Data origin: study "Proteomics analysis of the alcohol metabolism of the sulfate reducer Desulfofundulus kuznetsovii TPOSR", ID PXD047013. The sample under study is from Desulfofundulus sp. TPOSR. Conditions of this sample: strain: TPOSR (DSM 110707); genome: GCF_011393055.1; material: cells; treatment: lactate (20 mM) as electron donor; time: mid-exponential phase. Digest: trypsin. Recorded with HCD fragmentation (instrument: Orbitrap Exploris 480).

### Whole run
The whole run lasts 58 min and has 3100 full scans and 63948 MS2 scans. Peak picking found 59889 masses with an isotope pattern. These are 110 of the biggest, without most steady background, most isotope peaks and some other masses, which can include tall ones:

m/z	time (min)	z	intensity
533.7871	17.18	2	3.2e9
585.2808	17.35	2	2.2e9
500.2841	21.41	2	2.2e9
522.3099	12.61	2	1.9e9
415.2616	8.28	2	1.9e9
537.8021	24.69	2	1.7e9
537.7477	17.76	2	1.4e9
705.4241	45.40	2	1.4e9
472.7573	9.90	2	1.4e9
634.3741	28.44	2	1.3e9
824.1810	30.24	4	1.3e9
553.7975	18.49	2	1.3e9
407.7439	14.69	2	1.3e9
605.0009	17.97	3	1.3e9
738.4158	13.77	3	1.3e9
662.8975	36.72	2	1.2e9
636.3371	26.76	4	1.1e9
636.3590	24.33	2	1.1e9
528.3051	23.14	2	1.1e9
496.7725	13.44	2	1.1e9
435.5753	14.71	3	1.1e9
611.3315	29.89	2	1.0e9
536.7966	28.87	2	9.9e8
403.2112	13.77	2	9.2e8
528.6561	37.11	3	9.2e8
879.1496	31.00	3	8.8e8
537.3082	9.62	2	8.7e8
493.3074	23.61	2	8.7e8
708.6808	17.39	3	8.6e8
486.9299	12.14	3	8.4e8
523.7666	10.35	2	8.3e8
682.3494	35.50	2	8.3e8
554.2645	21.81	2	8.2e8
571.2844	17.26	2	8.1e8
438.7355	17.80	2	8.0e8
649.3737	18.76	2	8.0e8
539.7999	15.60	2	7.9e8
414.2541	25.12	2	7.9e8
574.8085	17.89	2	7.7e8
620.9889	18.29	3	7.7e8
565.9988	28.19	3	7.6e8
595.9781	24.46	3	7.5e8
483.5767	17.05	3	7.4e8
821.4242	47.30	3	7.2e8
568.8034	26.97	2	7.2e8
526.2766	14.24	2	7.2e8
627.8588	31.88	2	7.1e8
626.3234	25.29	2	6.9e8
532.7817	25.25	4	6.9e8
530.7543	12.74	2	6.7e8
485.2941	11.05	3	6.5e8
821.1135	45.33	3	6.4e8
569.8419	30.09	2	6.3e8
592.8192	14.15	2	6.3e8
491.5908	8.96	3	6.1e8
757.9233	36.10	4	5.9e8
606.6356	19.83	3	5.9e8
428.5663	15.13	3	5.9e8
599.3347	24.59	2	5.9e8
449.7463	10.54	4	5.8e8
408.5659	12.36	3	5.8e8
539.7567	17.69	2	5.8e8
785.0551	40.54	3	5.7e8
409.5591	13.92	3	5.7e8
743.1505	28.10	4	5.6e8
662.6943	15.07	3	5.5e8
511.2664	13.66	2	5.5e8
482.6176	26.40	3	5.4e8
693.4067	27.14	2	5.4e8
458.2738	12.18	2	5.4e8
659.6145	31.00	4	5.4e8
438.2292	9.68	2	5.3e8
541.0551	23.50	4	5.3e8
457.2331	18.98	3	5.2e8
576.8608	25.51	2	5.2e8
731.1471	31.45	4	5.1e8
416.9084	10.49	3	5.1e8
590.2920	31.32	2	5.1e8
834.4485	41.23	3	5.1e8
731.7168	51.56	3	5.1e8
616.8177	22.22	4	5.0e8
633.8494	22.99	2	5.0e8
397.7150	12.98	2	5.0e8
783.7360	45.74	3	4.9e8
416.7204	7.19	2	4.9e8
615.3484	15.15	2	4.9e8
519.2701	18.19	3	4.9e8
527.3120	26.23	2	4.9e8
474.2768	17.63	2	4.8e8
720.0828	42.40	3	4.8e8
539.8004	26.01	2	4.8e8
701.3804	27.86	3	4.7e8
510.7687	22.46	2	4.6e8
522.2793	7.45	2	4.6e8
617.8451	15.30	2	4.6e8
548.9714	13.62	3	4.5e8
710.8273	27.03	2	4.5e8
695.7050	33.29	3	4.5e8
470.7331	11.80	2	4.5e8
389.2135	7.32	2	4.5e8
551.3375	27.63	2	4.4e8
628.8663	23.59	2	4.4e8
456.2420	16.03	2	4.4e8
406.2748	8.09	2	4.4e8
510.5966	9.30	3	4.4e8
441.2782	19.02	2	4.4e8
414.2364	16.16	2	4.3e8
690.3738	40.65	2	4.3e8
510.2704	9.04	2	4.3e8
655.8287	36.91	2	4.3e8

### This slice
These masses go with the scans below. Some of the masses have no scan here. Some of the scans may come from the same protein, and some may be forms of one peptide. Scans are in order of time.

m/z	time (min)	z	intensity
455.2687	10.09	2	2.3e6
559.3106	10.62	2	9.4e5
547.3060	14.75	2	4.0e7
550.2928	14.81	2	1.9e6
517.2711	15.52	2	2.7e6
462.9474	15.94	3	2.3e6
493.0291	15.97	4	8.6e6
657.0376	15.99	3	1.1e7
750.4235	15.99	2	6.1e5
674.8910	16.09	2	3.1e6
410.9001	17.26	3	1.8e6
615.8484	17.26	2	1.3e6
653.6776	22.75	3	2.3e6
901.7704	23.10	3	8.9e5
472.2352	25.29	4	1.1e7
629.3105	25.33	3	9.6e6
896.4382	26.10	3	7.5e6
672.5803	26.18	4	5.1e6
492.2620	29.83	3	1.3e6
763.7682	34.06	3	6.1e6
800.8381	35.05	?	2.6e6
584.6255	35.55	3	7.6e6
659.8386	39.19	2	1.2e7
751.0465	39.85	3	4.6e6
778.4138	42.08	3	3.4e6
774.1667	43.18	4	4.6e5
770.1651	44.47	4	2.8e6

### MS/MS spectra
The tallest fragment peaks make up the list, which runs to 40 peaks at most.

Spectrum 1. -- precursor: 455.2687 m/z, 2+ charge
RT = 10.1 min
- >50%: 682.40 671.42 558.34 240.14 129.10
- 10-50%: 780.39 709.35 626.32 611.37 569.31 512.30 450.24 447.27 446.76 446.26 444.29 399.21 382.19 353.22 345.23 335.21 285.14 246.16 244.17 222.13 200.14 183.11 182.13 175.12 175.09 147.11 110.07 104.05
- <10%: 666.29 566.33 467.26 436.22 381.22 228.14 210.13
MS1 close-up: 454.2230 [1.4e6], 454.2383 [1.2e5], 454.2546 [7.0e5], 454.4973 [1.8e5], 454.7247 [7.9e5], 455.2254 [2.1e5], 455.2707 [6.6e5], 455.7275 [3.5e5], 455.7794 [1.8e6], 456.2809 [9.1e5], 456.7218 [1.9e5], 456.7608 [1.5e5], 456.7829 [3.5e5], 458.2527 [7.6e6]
Peptide: QVAVLHSR (confidence 0.99)
Ions assigned: 175.12 is y1 | 399.21 is y3 | 512.30 is y4 | 611.37 is y5 | 682.40 is y6 | 228.14 is b2 | 210.13 is b2-H2O | 381.22 is b4-NH3 | 200.14 is a2 | 446.26 is p-H2O 2+ | 110.07 is imm H | 446.76 is p-H2O 2+ isotope | 447.27 is p-H2O 2+ 2nd isotope

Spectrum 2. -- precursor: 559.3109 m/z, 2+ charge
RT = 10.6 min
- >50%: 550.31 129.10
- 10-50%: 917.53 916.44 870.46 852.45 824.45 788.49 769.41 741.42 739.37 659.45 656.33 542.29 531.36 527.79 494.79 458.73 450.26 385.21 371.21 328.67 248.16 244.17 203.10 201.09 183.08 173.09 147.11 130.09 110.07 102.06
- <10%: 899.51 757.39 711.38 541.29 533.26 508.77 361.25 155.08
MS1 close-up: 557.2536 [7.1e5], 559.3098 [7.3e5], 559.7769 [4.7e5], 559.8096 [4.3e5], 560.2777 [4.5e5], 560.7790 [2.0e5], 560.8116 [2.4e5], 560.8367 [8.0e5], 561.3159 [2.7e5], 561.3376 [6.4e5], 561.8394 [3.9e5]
Peptide: EAEEKGLITK (confidence 0.99)
Ions assigned: 147.11 is y1 | 248.16 is y2 | 361.25 is y3 | 531.36 is y5 | 659.45 is y6 | 788.49 is y7 | 917.53 is y8 | 494.79 is y9 2+ | 201.09 is b2 | 870.46 is b8 | 129.10 is y1-H2O | 130.09 is y1-NH3 | 450.26 is y8-H2O 2+ | 183.08 is b2-H2O | 739.37 is b7-H2O | 852.45 is b8-H2O | 102.06 is a1 | 173.09 is a2 | 550.31 is p-H2O 2+

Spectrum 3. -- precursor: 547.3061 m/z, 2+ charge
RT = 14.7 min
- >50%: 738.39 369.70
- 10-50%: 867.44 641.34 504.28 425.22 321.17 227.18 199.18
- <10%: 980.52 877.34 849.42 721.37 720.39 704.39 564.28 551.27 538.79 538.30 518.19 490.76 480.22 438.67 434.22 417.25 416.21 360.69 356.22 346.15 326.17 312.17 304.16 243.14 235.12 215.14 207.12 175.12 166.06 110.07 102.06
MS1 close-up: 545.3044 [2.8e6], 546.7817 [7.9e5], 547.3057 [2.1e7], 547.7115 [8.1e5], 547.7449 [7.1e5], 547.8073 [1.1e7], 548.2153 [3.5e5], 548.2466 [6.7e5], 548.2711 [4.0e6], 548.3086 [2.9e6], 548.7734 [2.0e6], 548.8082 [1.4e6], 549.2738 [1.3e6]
Peptide: LLEPHSIER (confidence 0.99)
Ions assigned: 175.12 is y1 | 304.16 is y2 | 417.25 is y3 | 504.28 is y4 | 641.34 is y5 | 321.17 is y5 2+ | 738.39 is y6 | 369.70 is y6 2+ | 867.44 is y7 | 434.22 is y7 2+ | 980.52 is y8 | 490.76 is y8 2+ | 227.18 is b2 | 356.22 is b3 | 312.17 is y5-H2O 2+ | 720.39 is y6-H2O | 721.37 is y6-NH3 | 360.69 is y6-H2O 2+ | 849.42 is y7-H2O | 425.22 is y7-H2O 2+ | 199.18 is a2 | 538.30 is p-H2O 2+ | 538.79 is p-NH3 2+ | 207.12 is internal-PH-CO | 215.14 is internal-LE-CO | 235.12 is internal-PH | 243.14 is internal-LE | 564.28 is internal-PHSIE | 102.06 is imm E | 110.07 is imm H

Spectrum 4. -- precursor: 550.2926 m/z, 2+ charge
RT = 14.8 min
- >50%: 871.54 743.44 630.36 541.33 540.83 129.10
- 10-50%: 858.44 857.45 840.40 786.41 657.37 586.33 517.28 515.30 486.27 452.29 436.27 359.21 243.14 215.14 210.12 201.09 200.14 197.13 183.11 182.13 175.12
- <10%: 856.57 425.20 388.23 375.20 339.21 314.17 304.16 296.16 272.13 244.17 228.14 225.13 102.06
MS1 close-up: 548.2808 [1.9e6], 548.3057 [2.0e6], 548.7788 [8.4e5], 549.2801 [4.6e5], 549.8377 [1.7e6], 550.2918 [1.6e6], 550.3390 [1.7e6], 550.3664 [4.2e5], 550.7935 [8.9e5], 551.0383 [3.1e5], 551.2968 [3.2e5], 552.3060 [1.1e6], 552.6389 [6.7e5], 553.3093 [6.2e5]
Peptide: ELAEAAGVSPR (confidence 0.99)
Ions assigned: 175.12 is y1 | 359.21 is y3 | 515.30 is y5 | 586.33 is y6 | 657.37 is y7 | 786.41 is y8 | 857.45 is y9 | 243.14 is b2 | 314.17 is b3 | 225.13 is b2-H2O | 296.16 is b3-H2O | 425.20 is b4-H2O | 102.06 is a1 | 215.14 is a2 | 228.14 is internal-AGV | 272.13 is internal-AEA

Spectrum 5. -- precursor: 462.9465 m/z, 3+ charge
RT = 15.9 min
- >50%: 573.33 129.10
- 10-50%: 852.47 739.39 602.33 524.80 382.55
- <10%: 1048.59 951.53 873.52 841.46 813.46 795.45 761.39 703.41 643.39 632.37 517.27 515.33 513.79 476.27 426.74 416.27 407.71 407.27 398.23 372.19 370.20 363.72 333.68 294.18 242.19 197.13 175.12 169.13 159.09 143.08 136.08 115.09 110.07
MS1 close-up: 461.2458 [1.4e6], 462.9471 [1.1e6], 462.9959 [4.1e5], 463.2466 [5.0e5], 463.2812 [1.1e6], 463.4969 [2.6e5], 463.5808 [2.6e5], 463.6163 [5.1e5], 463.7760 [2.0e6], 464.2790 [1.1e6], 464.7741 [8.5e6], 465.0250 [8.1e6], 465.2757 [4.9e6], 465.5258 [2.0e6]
Peptide: IKPPVLHGEQIR (confidence 0.99)
Ions assigned: 175.12 is y1 | 416.27 is y3 | 602.33 is y5 | 739.39 is y6 | 370.20 is y6 2+ | 852.47 is y7 | 426.74 is y7 2+ | 951.53 is y8 | 476.27 is y8 2+ | 1048.59 is y9 | 524.80 is y9 2+ | 573.33 is y10 2+ | 382.55 is y10 3+ | 242.19 is b2 | 169.13 is internal-PV-CO | 197.13 is internal-PV | 294.18 is internal-PPV | 407.27 is internal-PPVL | 110.07 is imm H

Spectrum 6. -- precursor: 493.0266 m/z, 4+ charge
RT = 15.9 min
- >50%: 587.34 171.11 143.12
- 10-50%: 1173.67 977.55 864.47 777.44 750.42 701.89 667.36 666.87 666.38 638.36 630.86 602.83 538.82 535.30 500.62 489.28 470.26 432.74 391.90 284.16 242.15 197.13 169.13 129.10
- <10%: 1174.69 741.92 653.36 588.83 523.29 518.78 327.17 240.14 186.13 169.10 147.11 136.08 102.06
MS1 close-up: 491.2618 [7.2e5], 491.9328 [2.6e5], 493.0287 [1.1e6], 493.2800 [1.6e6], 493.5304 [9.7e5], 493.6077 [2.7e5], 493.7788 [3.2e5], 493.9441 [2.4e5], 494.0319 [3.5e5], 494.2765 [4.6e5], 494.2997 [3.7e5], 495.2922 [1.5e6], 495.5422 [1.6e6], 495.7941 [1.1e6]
Peptide: AVAVEPAASPVLSGGKPGPHK (confidence 0.90)
Ions assigned: 147.11 is y1 | 535.30 is y5 | 777.44 is y8 | 864.47 is y9 | 432.74 is y9 2+ | 977.55 is y10 | 489.28 is y10 2+ | 538.82 is y11 2+ | 1173.67 is y12 | 587.34 is y12 2+ | 391.90 is y12 3+ | 630.86 is y13 2+ | 666.38 is y14 2+ | 701.89 is y15 2+ | 750.42 is y16 2+ | 500.62 is y16 3+ | 171.11 is b2 | 242.15 is b3 | 470.26 is b5 | 638.36 is b7 | 129.10 is y1-H2O | 143.12 is a2 | 169.10 is internal-PA | 169.13 is internal-PV-CO | 186.13 is internal-GK | 197.13 is internal-PV | 240.14 is internal-PAA | 284.16 is internal-SPV | 327.17 is internal-PAAS | 523.29 is internal-PAASPV | 102.06 is imm E

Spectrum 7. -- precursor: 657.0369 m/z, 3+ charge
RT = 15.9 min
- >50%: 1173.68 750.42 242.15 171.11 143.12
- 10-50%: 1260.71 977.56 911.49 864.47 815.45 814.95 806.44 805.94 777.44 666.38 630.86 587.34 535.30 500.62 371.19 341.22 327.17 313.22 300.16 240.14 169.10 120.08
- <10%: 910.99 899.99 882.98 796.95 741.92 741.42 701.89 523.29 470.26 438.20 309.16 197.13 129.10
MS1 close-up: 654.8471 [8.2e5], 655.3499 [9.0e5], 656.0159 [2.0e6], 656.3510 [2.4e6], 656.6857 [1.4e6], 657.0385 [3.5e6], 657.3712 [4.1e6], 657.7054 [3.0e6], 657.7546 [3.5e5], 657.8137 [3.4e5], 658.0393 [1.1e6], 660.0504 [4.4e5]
Same neutral mass as scan 6, in a different charge state and at about the same time. The peaks in common include that scan's y9, y10, y12, y12 2+, y13 2+, y14 2+, y15 2+ and y16 2+.
Peptide: AVAVEPAASPVLSGGKPGPHK (confidence 0.99)
Ions assigned: 535.30 is y5 | 777.44 is y8 | 864.47 is y9 | 977.56 is y10 | 1173.68 is y12 | 587.34 is y12 2+ | 1260.71 is y13 | 630.86 is y13 2+ | 666.38 is y14 2+ | 701.89 is y15 2+ | 750.42 is y16 2+ | 814.95 is y17 2+ | 899.99 is y19 2+ | 171.11 is b2 | 242.15 is b3 | 341.22 is b4 | 470.26 is b5 | 129.10 is y1-H2O | 741.42 is y16-H2O 2+ | 741.92 is y16-NH3 2+ | 805.94 is y17-H2O 2+ | 143.12 is a2 | 313.22 is a4 | 169.10 is internal-PA | 197.13 is internal-PV | 240.14 is internal-PAA | 300.16 is internal-AVE | 327.17 is internal-PAAS | 523.29 is internal-PAASPV | 806.44 is y17-H2O 2+ isotope | 815.45 is y17 2+ isotope

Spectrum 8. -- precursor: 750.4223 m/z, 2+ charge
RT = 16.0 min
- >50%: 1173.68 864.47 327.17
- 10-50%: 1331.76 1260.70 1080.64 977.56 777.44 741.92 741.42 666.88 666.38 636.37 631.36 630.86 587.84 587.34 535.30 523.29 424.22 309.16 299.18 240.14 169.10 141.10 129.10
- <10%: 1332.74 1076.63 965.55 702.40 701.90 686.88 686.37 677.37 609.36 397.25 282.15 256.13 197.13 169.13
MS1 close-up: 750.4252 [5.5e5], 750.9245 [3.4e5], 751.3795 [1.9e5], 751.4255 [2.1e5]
Against scan 6, the neutral mass is about 469.25 Da lighter. The two peak together, so the shorter may have broken off the longer in the ion source. Recurring here: that scan's y8, y9, y10, y12, y12 2+, y13 2+, y14 2+ and y15 2+.
Peptide: PAASPVLSGGKPGPHK (confidence 0.99)
Ions assigned: 535.30 is y5 | 777.44 is y8 | 864.47 is y9 | 977.56 is y10 | 1076.63 is y11 | 1173.68 is y12 | 587.34 is y12 2+ | 1260.70 is y13 | 630.86 is y13 2+ | 1331.76 is y14 | 666.38 is y14 2+ | 701.90 is y15 2+ | 169.10 is b2 | 240.14 is b3 | 327.17 is b4 | 424.22 is b5 | 523.29 is b6 | 636.37 is b7 | 965.55 is b11 | 677.37 is b15 2+ | 129.10 is y1-H2O | 309.16 is b4-H2O | 141.10 is a2 | 299.18 is a4 | 741.42 is p-H2O 2+ | 169.13 is internal-PV-CO | 197.13 is internal-PV | 256.13 is internal-ASP | 397.25 is internal-SPVL | 587.84 is y12 2+ isotope | 631.36 is y13 2+ isotope | 666.88 is y14 2+ isotope | 702.40 is y15 2+ isotope | 741.92 is p-H2O 2+ isotope

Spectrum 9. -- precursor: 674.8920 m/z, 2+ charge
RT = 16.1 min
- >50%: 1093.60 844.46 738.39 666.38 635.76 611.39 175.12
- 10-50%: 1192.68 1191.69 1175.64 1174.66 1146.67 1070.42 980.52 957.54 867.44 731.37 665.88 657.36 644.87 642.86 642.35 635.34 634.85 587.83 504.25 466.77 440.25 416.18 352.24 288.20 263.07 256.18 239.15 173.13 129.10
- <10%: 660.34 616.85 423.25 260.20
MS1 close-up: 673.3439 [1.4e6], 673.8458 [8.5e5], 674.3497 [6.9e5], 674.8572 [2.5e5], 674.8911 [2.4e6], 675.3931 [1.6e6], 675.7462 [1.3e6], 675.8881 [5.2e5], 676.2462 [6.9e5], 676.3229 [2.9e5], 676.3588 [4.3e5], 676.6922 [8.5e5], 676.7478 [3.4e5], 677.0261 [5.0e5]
Compared with scan 3, this peptide measures about 255.17 Da heavier. Recurring here: scan 3's y1, y6, y7 and y8. Moved by the same mass: that scan's b3 to 611.39 (b5 here).
Peptide: VRLLEPHSIER (confidence 0.99)
Ions assigned: 175.12 is y1 | 738.39 is y6 | 867.44 is y7 | 980.52 is y8 | 1093.60 is y9 | 256.18 is b2 | 611.39 is b5 | 423.25 is b7 2+ | 466.77 is b8 2+ | 1174.66 is b10 | 587.83 is b10 2+ | 616.85 is y10-NH3 2+ | 239.15 is b2-NH3 | 352.24 is b3-NH3 | 1146.67 is a10 | 665.88 is p-H2O 2+ | 666.38 is p-NH3 2+
Probable second peptide in the scan: M[Oxidation]DKILANEEIR (2+), giving 263.07 is b2 | 288.20 is y2 | 504.25 is b4 | 731.37 is y6 | 844.46 is y7 | 957.54 is y8

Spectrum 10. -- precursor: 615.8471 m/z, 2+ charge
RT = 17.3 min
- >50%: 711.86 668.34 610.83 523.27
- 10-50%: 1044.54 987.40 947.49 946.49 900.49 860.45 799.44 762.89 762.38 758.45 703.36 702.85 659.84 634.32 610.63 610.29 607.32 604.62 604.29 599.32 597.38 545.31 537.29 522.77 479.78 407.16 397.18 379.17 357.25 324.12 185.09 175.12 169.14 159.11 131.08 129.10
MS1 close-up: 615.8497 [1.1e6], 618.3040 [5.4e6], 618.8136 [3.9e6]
Peptide: VLRLDSDTVGR (confidence 0.90)
Ions assigned: 175.12 is y1 | 634.32 is y6 | 597.38 is b5 | 799.44 is b7 | 900.49 is b8

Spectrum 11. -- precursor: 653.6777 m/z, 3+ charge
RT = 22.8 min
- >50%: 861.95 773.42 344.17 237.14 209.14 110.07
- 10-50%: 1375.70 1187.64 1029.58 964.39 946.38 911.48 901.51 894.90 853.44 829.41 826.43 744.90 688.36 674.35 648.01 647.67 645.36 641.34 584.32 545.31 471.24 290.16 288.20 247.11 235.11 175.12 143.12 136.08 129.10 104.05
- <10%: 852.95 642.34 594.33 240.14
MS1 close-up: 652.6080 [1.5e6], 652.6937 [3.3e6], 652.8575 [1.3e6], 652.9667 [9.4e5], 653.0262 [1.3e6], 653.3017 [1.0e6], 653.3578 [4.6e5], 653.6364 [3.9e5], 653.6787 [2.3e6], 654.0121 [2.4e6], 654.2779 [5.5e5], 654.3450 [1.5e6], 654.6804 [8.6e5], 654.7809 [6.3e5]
Peptide: HVAYLGMGTQKVEQEIR (confidence 0.99)
Ions assigned: 175.12 is y1 | 288.20 is y2 | 545.31 is y4 | 674.35 is y5 | 773.42 is y6 | 901.51 is y7 | 1029.58 is y8 | 1187.64 is y10 | 594.33 is y10 2+ | 1375.70 is y12 | 688.36 is y12 2+ | 744.90 is y13 2+ | 826.43 is y14 2+ | 861.95 is y15 2+ | 911.48 is y16 2+ | 237.14 is b2 | 471.24 is b4 | 584.32 is b5 | 641.34 is b6 | 829.41 is b8 | 852.95 is y15-H2O 2+ | 853.44 is y15-NH3 2+ | 290.16 is b3-H2O | 209.14 is a2 | 647.67 is p-H2O 3+ | 648.01 is p-NH3 3+ | 235.11 is internal-AY | 104.05 is imm M | 110.07 is imm H | 136.08 is imm Y

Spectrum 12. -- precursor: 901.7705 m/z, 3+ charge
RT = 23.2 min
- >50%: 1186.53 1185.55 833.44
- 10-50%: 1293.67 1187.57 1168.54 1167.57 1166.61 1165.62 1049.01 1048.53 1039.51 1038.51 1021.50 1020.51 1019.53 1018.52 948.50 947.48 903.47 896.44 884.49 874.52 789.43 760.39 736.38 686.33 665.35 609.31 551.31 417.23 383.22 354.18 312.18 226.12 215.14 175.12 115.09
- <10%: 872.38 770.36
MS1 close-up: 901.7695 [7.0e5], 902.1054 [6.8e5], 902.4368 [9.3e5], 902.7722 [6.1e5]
Peptide: ELAASHPNAFM[Oxidation]PQQFANPANPAAHR (confidence 0.98)
Ions assigned: 175.12 is y1 | 312.18 is y2 | 383.22 is y3 | 551.31 is y5 | 665.35 is y6 | 736.38 is y7 | 833.44 is y8 | 417.23 is y8 2+ | 947.48 is y9 | 1018.52 is y10 | 1165.62 is y11 | 1293.67 is y12 | 609.31 is b6 | 1038.51 is b10 | 1185.55 is b11 | 1039.51 is y19-NH3 2+ | 1020.51 is b10-H2O | 1021.50 is b10-NH3 | 1187.57 is b23-H2O 2+ | 215.14 is a2 | 226.12 is internal-PQ | 354.18 is internal-PQQ | 686.33 is internal-PQQFAN | 1166.61 is y11 isotope

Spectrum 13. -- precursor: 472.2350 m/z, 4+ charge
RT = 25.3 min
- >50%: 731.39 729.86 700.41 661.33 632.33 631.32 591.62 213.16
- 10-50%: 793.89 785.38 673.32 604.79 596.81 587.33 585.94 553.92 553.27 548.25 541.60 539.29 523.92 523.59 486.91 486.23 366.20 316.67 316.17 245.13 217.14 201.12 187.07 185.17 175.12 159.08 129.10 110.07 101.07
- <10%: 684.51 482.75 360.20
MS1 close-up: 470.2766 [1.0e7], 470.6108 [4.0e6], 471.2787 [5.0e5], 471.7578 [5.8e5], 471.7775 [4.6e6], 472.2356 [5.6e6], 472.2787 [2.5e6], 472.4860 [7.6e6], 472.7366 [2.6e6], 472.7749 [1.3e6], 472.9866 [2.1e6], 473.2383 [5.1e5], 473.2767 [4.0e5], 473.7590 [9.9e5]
Peptide: IDAQHEDAFRFMHRI (confidence 0.99)
Ions assigned: 539.29 is y8 2+ | 596.81 is y9 2+ | 661.33 is y10 2+ | 729.86 is y11 2+ | 486.91 is y11 3+ | 793.89 is y12 2+ | 553.27 is y13 3+ | 591.62 is y14 3+ | 785.38 is y12-NH3 2+ | 548.25 is b5-NH3 | 201.12 is a2 | 101.07 is imm Q | 110.07 is imm H

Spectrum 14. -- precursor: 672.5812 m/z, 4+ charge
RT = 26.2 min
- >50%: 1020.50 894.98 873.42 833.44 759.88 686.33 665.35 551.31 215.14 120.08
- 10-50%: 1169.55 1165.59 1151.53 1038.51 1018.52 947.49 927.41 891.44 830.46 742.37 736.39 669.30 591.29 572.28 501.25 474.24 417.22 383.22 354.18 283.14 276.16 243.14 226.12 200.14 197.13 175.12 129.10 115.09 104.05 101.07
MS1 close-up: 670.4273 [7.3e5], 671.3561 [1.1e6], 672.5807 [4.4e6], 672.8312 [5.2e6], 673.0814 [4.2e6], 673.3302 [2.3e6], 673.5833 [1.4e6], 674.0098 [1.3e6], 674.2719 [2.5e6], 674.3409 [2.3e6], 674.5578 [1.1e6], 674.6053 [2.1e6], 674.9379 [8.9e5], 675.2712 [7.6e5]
Against scan 12, the neutral mass is about 15.99 Da lighter. Recurring here: that scan's y5, y6, y7, y8, y8 2+, y9, y10 and y11. Shifted by that mass: scan 12's b11 to 1169.55.
Peptide: ELAASHPNAFMPQQFANPANPAAHR (confidence 0.99)
Ions assigned: 175.12 is y1 | 383.22 is y3 | 551.31 is y5 | 276.16 is y5 2+ | 665.35 is y6 | 736.39 is y7 | 833.44 is y8 | 417.22 is y8 2+ | 947.49 is y9 | 474.24 is y9 2+ | 1018.52 is y10 | 1165.59 is y11 | 759.88 is y14 2+ | 243.14 is b2 | 891.44 is b9 | 1038.51 is b10 | 1169.55 is b11 | 501.25 is y10-NH3 2+ | 591.29 is b6-H2O | 873.42 is b9-H2O | 1020.50 is b10-H2O | 1151.53 is b11-H2O | 215.14 is a2 | 226.12 is internal-PQ | 283.14 is internal-PNA | 354.18 is internal-PQQ | 686.33 is internal-PQQFAN | 101.07 is imm Q | 104.05 is imm M | 120.08 is imm F

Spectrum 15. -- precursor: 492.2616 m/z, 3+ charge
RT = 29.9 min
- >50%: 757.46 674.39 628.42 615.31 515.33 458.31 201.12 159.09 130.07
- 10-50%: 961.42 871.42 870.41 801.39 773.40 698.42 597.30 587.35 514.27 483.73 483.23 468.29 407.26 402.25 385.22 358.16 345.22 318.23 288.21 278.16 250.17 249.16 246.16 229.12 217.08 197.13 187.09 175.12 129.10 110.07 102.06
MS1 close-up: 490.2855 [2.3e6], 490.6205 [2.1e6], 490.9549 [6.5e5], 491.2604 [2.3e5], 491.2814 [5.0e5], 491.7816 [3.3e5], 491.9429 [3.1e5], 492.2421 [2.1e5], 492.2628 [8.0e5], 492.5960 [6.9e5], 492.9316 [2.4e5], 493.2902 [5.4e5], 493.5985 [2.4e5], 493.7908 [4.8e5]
Peptide: RDLETWSELVAR (confidence 0.99)
Ions assigned: 175.12 is y1 | 246.16 is y2 | 345.22 is y3 | 458.31 is y4 | 587.35 is y5 | 674.39 is y6 | 385.22 is b3 | 514.27 is b4 | 615.31 is b5 | 801.39 is b6 | 597.30 is b5-H2O | 870.41 is b7-H2O | 773.40 is a6 | 201.12 is internal-DL-CO | 217.08 is internal-SE | 229.12 is internal-DL | 358.16 is internal-DLE | 102.06 is imm E | 159.09 is imm W

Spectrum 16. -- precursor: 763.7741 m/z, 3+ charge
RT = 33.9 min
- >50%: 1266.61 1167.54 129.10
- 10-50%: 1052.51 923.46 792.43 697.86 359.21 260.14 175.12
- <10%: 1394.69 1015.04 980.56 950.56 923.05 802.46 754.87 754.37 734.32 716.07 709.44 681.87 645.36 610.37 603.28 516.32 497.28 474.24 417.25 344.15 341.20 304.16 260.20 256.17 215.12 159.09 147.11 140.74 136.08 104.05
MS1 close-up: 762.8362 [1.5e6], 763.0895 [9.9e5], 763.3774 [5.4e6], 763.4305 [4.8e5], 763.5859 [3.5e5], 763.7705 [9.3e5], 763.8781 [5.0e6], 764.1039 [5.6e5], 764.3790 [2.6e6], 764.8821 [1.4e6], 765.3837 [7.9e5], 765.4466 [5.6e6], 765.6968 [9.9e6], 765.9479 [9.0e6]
Peptide: none found
Some peaks fit a peptide that may have been co-isolated: MKVDEMFEVIER (2+), giving 175.12 is y1 | 260.14 is b2 | 304.16 is y2 | 359.21 is b3 | 417.25 is y3 | 516.32 is y4 | 603.28 is b5 | 645.36 is y5 | 734.32 is b6 | 792.43 is y6 | 923.46 is y7 | 1052.51 is y8 | 1167.54 is y9 | 1266.61 is y10 | 1394.69 is y11

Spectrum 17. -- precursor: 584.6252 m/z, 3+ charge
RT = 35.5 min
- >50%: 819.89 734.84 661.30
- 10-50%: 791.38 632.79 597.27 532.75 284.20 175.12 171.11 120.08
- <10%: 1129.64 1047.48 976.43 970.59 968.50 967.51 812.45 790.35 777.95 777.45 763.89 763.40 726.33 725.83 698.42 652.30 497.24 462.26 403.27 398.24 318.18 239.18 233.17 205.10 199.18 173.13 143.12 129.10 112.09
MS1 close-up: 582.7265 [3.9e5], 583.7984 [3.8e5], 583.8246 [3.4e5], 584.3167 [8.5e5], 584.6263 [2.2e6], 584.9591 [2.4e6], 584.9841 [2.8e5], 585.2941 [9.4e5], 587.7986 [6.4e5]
Peptide: LGLFGAEAWSEEMRR (confidence 0.99)
Ions assigned: 175.12 is y1 | 462.26 is y3 | 497.24 is y7 2+ | 532.75 is y8 2+ | 597.27 is y9 2+ | 632.79 is y10 2+ | 661.30 is y11 2+ | 734.84 is y12 2+ | 791.38 is y13 2+ | 819.89 is y14 2+ | 171.11 is b2 | 284.20 is b3 | 790.35 is y6-NH3 | 976.43 is y7-NH3 | 1047.48 is y8-NH3 | 652.30 is y11-H2O 2+ | 725.83 is y12-H2O 2+ | 726.33 is y12-NH3 2+ | 143.12 is a2 | 205.10 is internal-FG | 318.18 is internal-GLF | 112.09 is imm R-NH3 | 120.08 is imm F

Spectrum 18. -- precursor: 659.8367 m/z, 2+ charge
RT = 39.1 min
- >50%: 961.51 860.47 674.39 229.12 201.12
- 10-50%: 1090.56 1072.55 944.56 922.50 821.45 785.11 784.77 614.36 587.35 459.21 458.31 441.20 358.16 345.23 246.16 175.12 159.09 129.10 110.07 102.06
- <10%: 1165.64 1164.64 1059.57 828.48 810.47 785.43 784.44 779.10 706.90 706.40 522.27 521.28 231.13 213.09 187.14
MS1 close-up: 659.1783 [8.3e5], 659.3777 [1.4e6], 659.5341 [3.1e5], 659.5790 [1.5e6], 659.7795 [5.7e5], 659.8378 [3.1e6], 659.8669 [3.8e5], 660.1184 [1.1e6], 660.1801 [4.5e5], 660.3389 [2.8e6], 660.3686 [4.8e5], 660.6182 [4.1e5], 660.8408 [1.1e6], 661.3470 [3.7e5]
Relative to scan 15, the neutral mass is about 156.10 Da lighter. Shared peaks include scan 15's y1, y2, y3, y4, y5 and y6. Shifted by that mass: that scan's b3 to 229.12 (b2 here), b4 to 358.16 (b3 here), b5 to 459.21 (b4 here).
Peptide: DLETWSELVAR (confidence 0.99)
Ions assigned: 175.12 is y1 | 246.16 is y2 | 345.23 is y3 | 458.31 is y4 | 587.35 is y5 | 674.39 is y6 | 860.47 is y7 | 961.51 is y8 | 1090.56 is y9 | 229.12 is b2 | 358.16 is b3 | 459.21 is b4 | 1072.55 is y9-H2O | 441.20 is b4-H2O | 201.12 is a2 | 102.06 is imm E | 159.09 is imm W
Probable second peptide in the scan: GKVDTLITIPNDRLLQVIDKHTSIVEAFR (5+), giving 522.27 is y4 | 614.36 is b6 | 821.45 is y7 | 828.48 is b8 | 922.50 is y8 | 1059.57 is y9

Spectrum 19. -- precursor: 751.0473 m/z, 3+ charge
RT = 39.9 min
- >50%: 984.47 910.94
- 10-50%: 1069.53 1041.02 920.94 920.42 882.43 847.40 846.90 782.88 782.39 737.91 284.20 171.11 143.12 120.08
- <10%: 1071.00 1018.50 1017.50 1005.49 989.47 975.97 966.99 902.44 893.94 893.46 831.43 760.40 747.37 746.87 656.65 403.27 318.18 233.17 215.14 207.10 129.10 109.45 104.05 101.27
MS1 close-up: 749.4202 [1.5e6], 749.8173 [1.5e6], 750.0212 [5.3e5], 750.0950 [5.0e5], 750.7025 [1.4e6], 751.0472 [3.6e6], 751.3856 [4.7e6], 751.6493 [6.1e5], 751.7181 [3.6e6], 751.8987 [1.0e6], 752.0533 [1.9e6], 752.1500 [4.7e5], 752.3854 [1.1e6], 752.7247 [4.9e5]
Compared with scan 17, the neutral mass is about 499.27 Da heavier. Shared peaks include scan 17's b2 and b3. Shifted by that mass, divided by the ion's charge: scan 17's y7 2+ to 746.87 (y11 2+ here), y8 2+ to 782.39 (y12 2+ here), y9 2+ to 846.90 (y13 2+ here), y10 2+ to 882.43 (y14 2+ here), y11 2+ to 910.94 (y15 2+ here).
Peptide: LGLFGAEAWSEEMRRELEK (confidence 0.90)
Ions assigned: 746.87 is y11 2+ | 782.39 is y12 2+ | 846.90 is y13 2+ | 882.43 is y14 2+ | 910.94 is y15 2+ | 984.47 is y16 2+ | 656.65 is y16 3+ | 1041.02 is y17 2+ | 1069.53 is y18 2+ | 171.11 is b2 | 284.20 is b3 | 129.10 is y1-H2O | 143.12 is a2 | 318.18 is internal-GLF | 104.05 is imm M | 120.08 is imm F | 747.37 is y11 2+ isotope | 782.88 is y12 2+ isotope | 847.40 is y13 2+ isotope

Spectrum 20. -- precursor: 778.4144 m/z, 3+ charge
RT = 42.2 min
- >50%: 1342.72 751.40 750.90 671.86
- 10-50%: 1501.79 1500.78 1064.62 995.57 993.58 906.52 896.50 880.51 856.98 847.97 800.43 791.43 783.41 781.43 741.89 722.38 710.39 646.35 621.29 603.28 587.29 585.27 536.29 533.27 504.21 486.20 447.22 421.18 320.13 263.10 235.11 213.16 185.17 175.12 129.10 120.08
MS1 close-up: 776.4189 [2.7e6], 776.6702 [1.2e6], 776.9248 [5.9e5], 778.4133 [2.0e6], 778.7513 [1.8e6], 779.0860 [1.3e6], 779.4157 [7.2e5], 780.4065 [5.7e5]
Peptide: DFGTTVLVGTPSYVLHLGETAR (confidence 0.99)
Ions assigned: 175.12 is y1 | 533.27 is y5 | 646.35 is y6 | 783.41 is y7 | 896.50 is y8 | 995.57 is y9 | 1342.72 is y12 | 671.86 is y12 2+ | 722.38 is y13 2+ | 1500.78 is y14 | 750.90 is y14 2+ | 800.43 is y15 2+ | 856.98 is y16 2+ | 906.52 is y17 2+ | 263.10 is b2 | 320.13 is b3 | 421.18 is b4 | 621.29 is b6 | 741.89 is y14-H2O 2+ | 791.43 is y15-H2O 2+ | 847.97 is y16-H2O 2+ | 504.21 is b5-H2O | 603.28 is b6-H2O | 235.11 is a2 | 185.17 is internal-VL-CO | 213.16 is internal-VL | 447.22 is internal-PSYV | 120.08 is imm F | 751.40 is y14 2+ isotope | 1501.79 is y14 isotope

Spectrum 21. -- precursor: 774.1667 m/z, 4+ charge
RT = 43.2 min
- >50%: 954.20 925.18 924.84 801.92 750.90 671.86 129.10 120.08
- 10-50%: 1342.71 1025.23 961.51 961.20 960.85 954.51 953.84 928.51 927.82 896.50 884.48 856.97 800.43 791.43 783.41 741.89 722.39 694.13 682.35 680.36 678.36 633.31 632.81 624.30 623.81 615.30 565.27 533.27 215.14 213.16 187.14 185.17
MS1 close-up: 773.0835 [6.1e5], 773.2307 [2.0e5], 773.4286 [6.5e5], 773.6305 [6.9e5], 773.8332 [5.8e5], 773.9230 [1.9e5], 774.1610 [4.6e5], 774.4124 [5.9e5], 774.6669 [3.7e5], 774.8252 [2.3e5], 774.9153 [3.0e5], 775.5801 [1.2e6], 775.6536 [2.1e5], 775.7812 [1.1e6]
Peptide: QIM[Oxidation]LMKDFGTTVLVGTPSYVLHLGETAR (confidence 0.45); QIMLM[Oxidation]KDFGTTVLVGTPSYVLHLGETAR (confidence 0.40)
Same sequence; the site is what is uncertain.
Ions assigned (top candidate): 533.27 is y5 | 783.41 is y7 | 896.50 is y8 | 1342.71 is y12 | 671.86 is y12 2+ | 722.39 is y13 2+ | 750.90 is y14 2+ | 800.43 is y15 2+ | 856.97 is y16 2+ | 633.31 is b5 | 741.89 is y14-H2O 2+ | 791.43 is y15-H2O 2+ | 615.30 is b5-H2O | 632.81 is b11-H2O 2+ | 185.17 is internal-VL-CO | 213.16 is internal-VL | 120.08 is imm F

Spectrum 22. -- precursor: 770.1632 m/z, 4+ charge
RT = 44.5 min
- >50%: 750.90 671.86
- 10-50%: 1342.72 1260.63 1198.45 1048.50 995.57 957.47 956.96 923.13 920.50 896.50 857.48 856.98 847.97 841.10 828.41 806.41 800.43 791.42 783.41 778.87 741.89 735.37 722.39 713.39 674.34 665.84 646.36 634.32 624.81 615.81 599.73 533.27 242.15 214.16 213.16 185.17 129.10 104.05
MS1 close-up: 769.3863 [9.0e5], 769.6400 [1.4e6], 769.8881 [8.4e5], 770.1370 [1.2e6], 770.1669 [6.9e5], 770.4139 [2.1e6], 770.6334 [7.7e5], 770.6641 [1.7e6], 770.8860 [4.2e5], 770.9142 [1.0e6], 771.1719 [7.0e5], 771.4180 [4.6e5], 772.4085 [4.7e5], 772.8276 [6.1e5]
Compared with scan 20, this peptide measures about 744.40 Da heavier. The peaks in common include scan 20's y8, y9, y12, y12 2+, y13 2+, y14 2+, y15 2+ and y16 2+.
Peptide: QIMLMKDFGTTVLVGTPSYVLHLGETAR (confidence 0.90)
Ions assigned: 533.27 is y5 | 646.36 is y6 | 783.41 is y7 | 896.50 is y8 | 995.57 is y9 | 1342.72 is y12 | 671.86 is y12 2+ | 722.39 is y13 2+ | 750.90 is y14 2+ | 800.43 is y15 2+ | 856.98 is y16 2+ | 242.15 is b2 | 741.89 is y14-H2O 2+ | 791.42 is y15-H2O 2+ | 847.97 is y16-H2O 2+ | 624.81 is b11-H2O 2+ | 674.34 is b12-H2O 2+ | 214.16 is a2 | 185.17 is internal-VL-CO | 213.16 is internal-VL | 104.05 is imm M

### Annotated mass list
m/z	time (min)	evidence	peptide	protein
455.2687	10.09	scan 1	QVAVLHSR	priA
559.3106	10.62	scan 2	EAEEKGLITK	Cysteine synthase (A0A1M6JN86)
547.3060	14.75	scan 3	LLEPHSIER	Phenylacetate-coenzyme A ligase (A0A1M6KAR2)
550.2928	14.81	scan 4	ELAEAAGVSPR	priA
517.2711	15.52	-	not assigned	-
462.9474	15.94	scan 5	IKPPVLHGEQIR	priA
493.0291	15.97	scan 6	AVAVEPAASPVLSGGKPGPHK	Cysteine synthase (A0A1M6JN86)
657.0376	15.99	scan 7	AVAVEPAASPVLSGGKPGPHK	Cysteine synthase (A0A1M6JN86)
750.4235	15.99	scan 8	PAASPVLSGGKPGPHK	Cysteine synthase (A0A1M6JN86)
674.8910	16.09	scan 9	VRLLEPHSIER	Phenylacetate-coenzyme A ligase (A0A1M6KAR2)
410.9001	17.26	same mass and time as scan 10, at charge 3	VLRLDSDTVGR	priA
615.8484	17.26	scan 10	VLRLDSDTVGR	priA
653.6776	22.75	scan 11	HVAYLGMGTQKVEQEIR	priA
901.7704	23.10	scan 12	ELAASHPNAFM[Oxidation]PQQFANPANPAAHR	Cysteine synthase (A0A1M6JN86)
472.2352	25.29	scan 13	IDAQHEDAFRFMHRI	UPF0237 protein SAMN02745219_00113 (A0A1M6AEG9)
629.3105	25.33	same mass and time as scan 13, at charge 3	IDAQHEDAFRFMHRI	UPF0237 protein SAMN02745219_00113 (A0A1M6AEG9)
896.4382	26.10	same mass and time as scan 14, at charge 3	ELAASHPNAFMPQQFANPANPAAHR	Cysteine synthase (A0A1M6JN86)
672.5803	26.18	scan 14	ELAASHPNAFMPQQFANPANPAAHR	Cysteine synthase (A0A1M6JN86)
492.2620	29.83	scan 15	RDLETWSELVAR	Phenylacetate-coenzyme A ligase (A0A1M6KAR2)
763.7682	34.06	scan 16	not assigned	-
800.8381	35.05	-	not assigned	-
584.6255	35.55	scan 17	LGLFGAEAWSEEMRR	Phenylacetate-coenzyme A ligase (A0A1M6KAR2)
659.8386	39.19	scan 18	DLETWSELVAR	Phenylacetate-coenzyme A ligase (A0A1M6KAR2)
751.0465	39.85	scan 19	LGLFGAEAWSEEMRRELEK	Phenylacetate-coenzyme A ligase (A0A1M6KAR2)
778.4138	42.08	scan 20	DFGTTVLVGTPSYVLHLGETAR	Phenylacetate-coenzyme A ligase (A0A1M6KAR2)
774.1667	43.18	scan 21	QIM[Oxidation]LMKDFGTTVLVGTPSYVLHLGETAR (site uncertain)	Phenylacetate-coenzyme A ligase (A0A1M6KAR2)
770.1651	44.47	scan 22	QIMLMKDFGTTVLVGTPSYVLHLGETAR	Phenylacetate-coenzyme A ligase (A0A1M6KAR2)

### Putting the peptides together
- Scans 1, 4, 5, 10 and 11: 5 peptides of Replication restart protein PriA (priA, A0A1M6BQB5, Desulfofundulus thermosubterraneus). These scans cover residues 150-160, 191-202, 272-279, 486-502 and 510-520 of its 733 residues.
- Scans 2, 6, 7, 8, 12 and 14: 4 peptides of Cysteine synthase (SAMN02745219_02664, A0A1M6JN86, Desulfofundulus thermosubterraneus). These scans cover residues 54-63, 131-155 and 199-219 of its 306 residues.
- Scans 3, 9, 15, 17, 18, 19, 20, 21 and 22: 8 peptides of Phenylacetate-coenzyme A ligase (SAMN02745219_02829, A0A1M6KAR2, Desulfofundulus thermosubterraneus). These scans cover residues 105-116, 166-193, 206-224 and 408-418 of its 434 residues.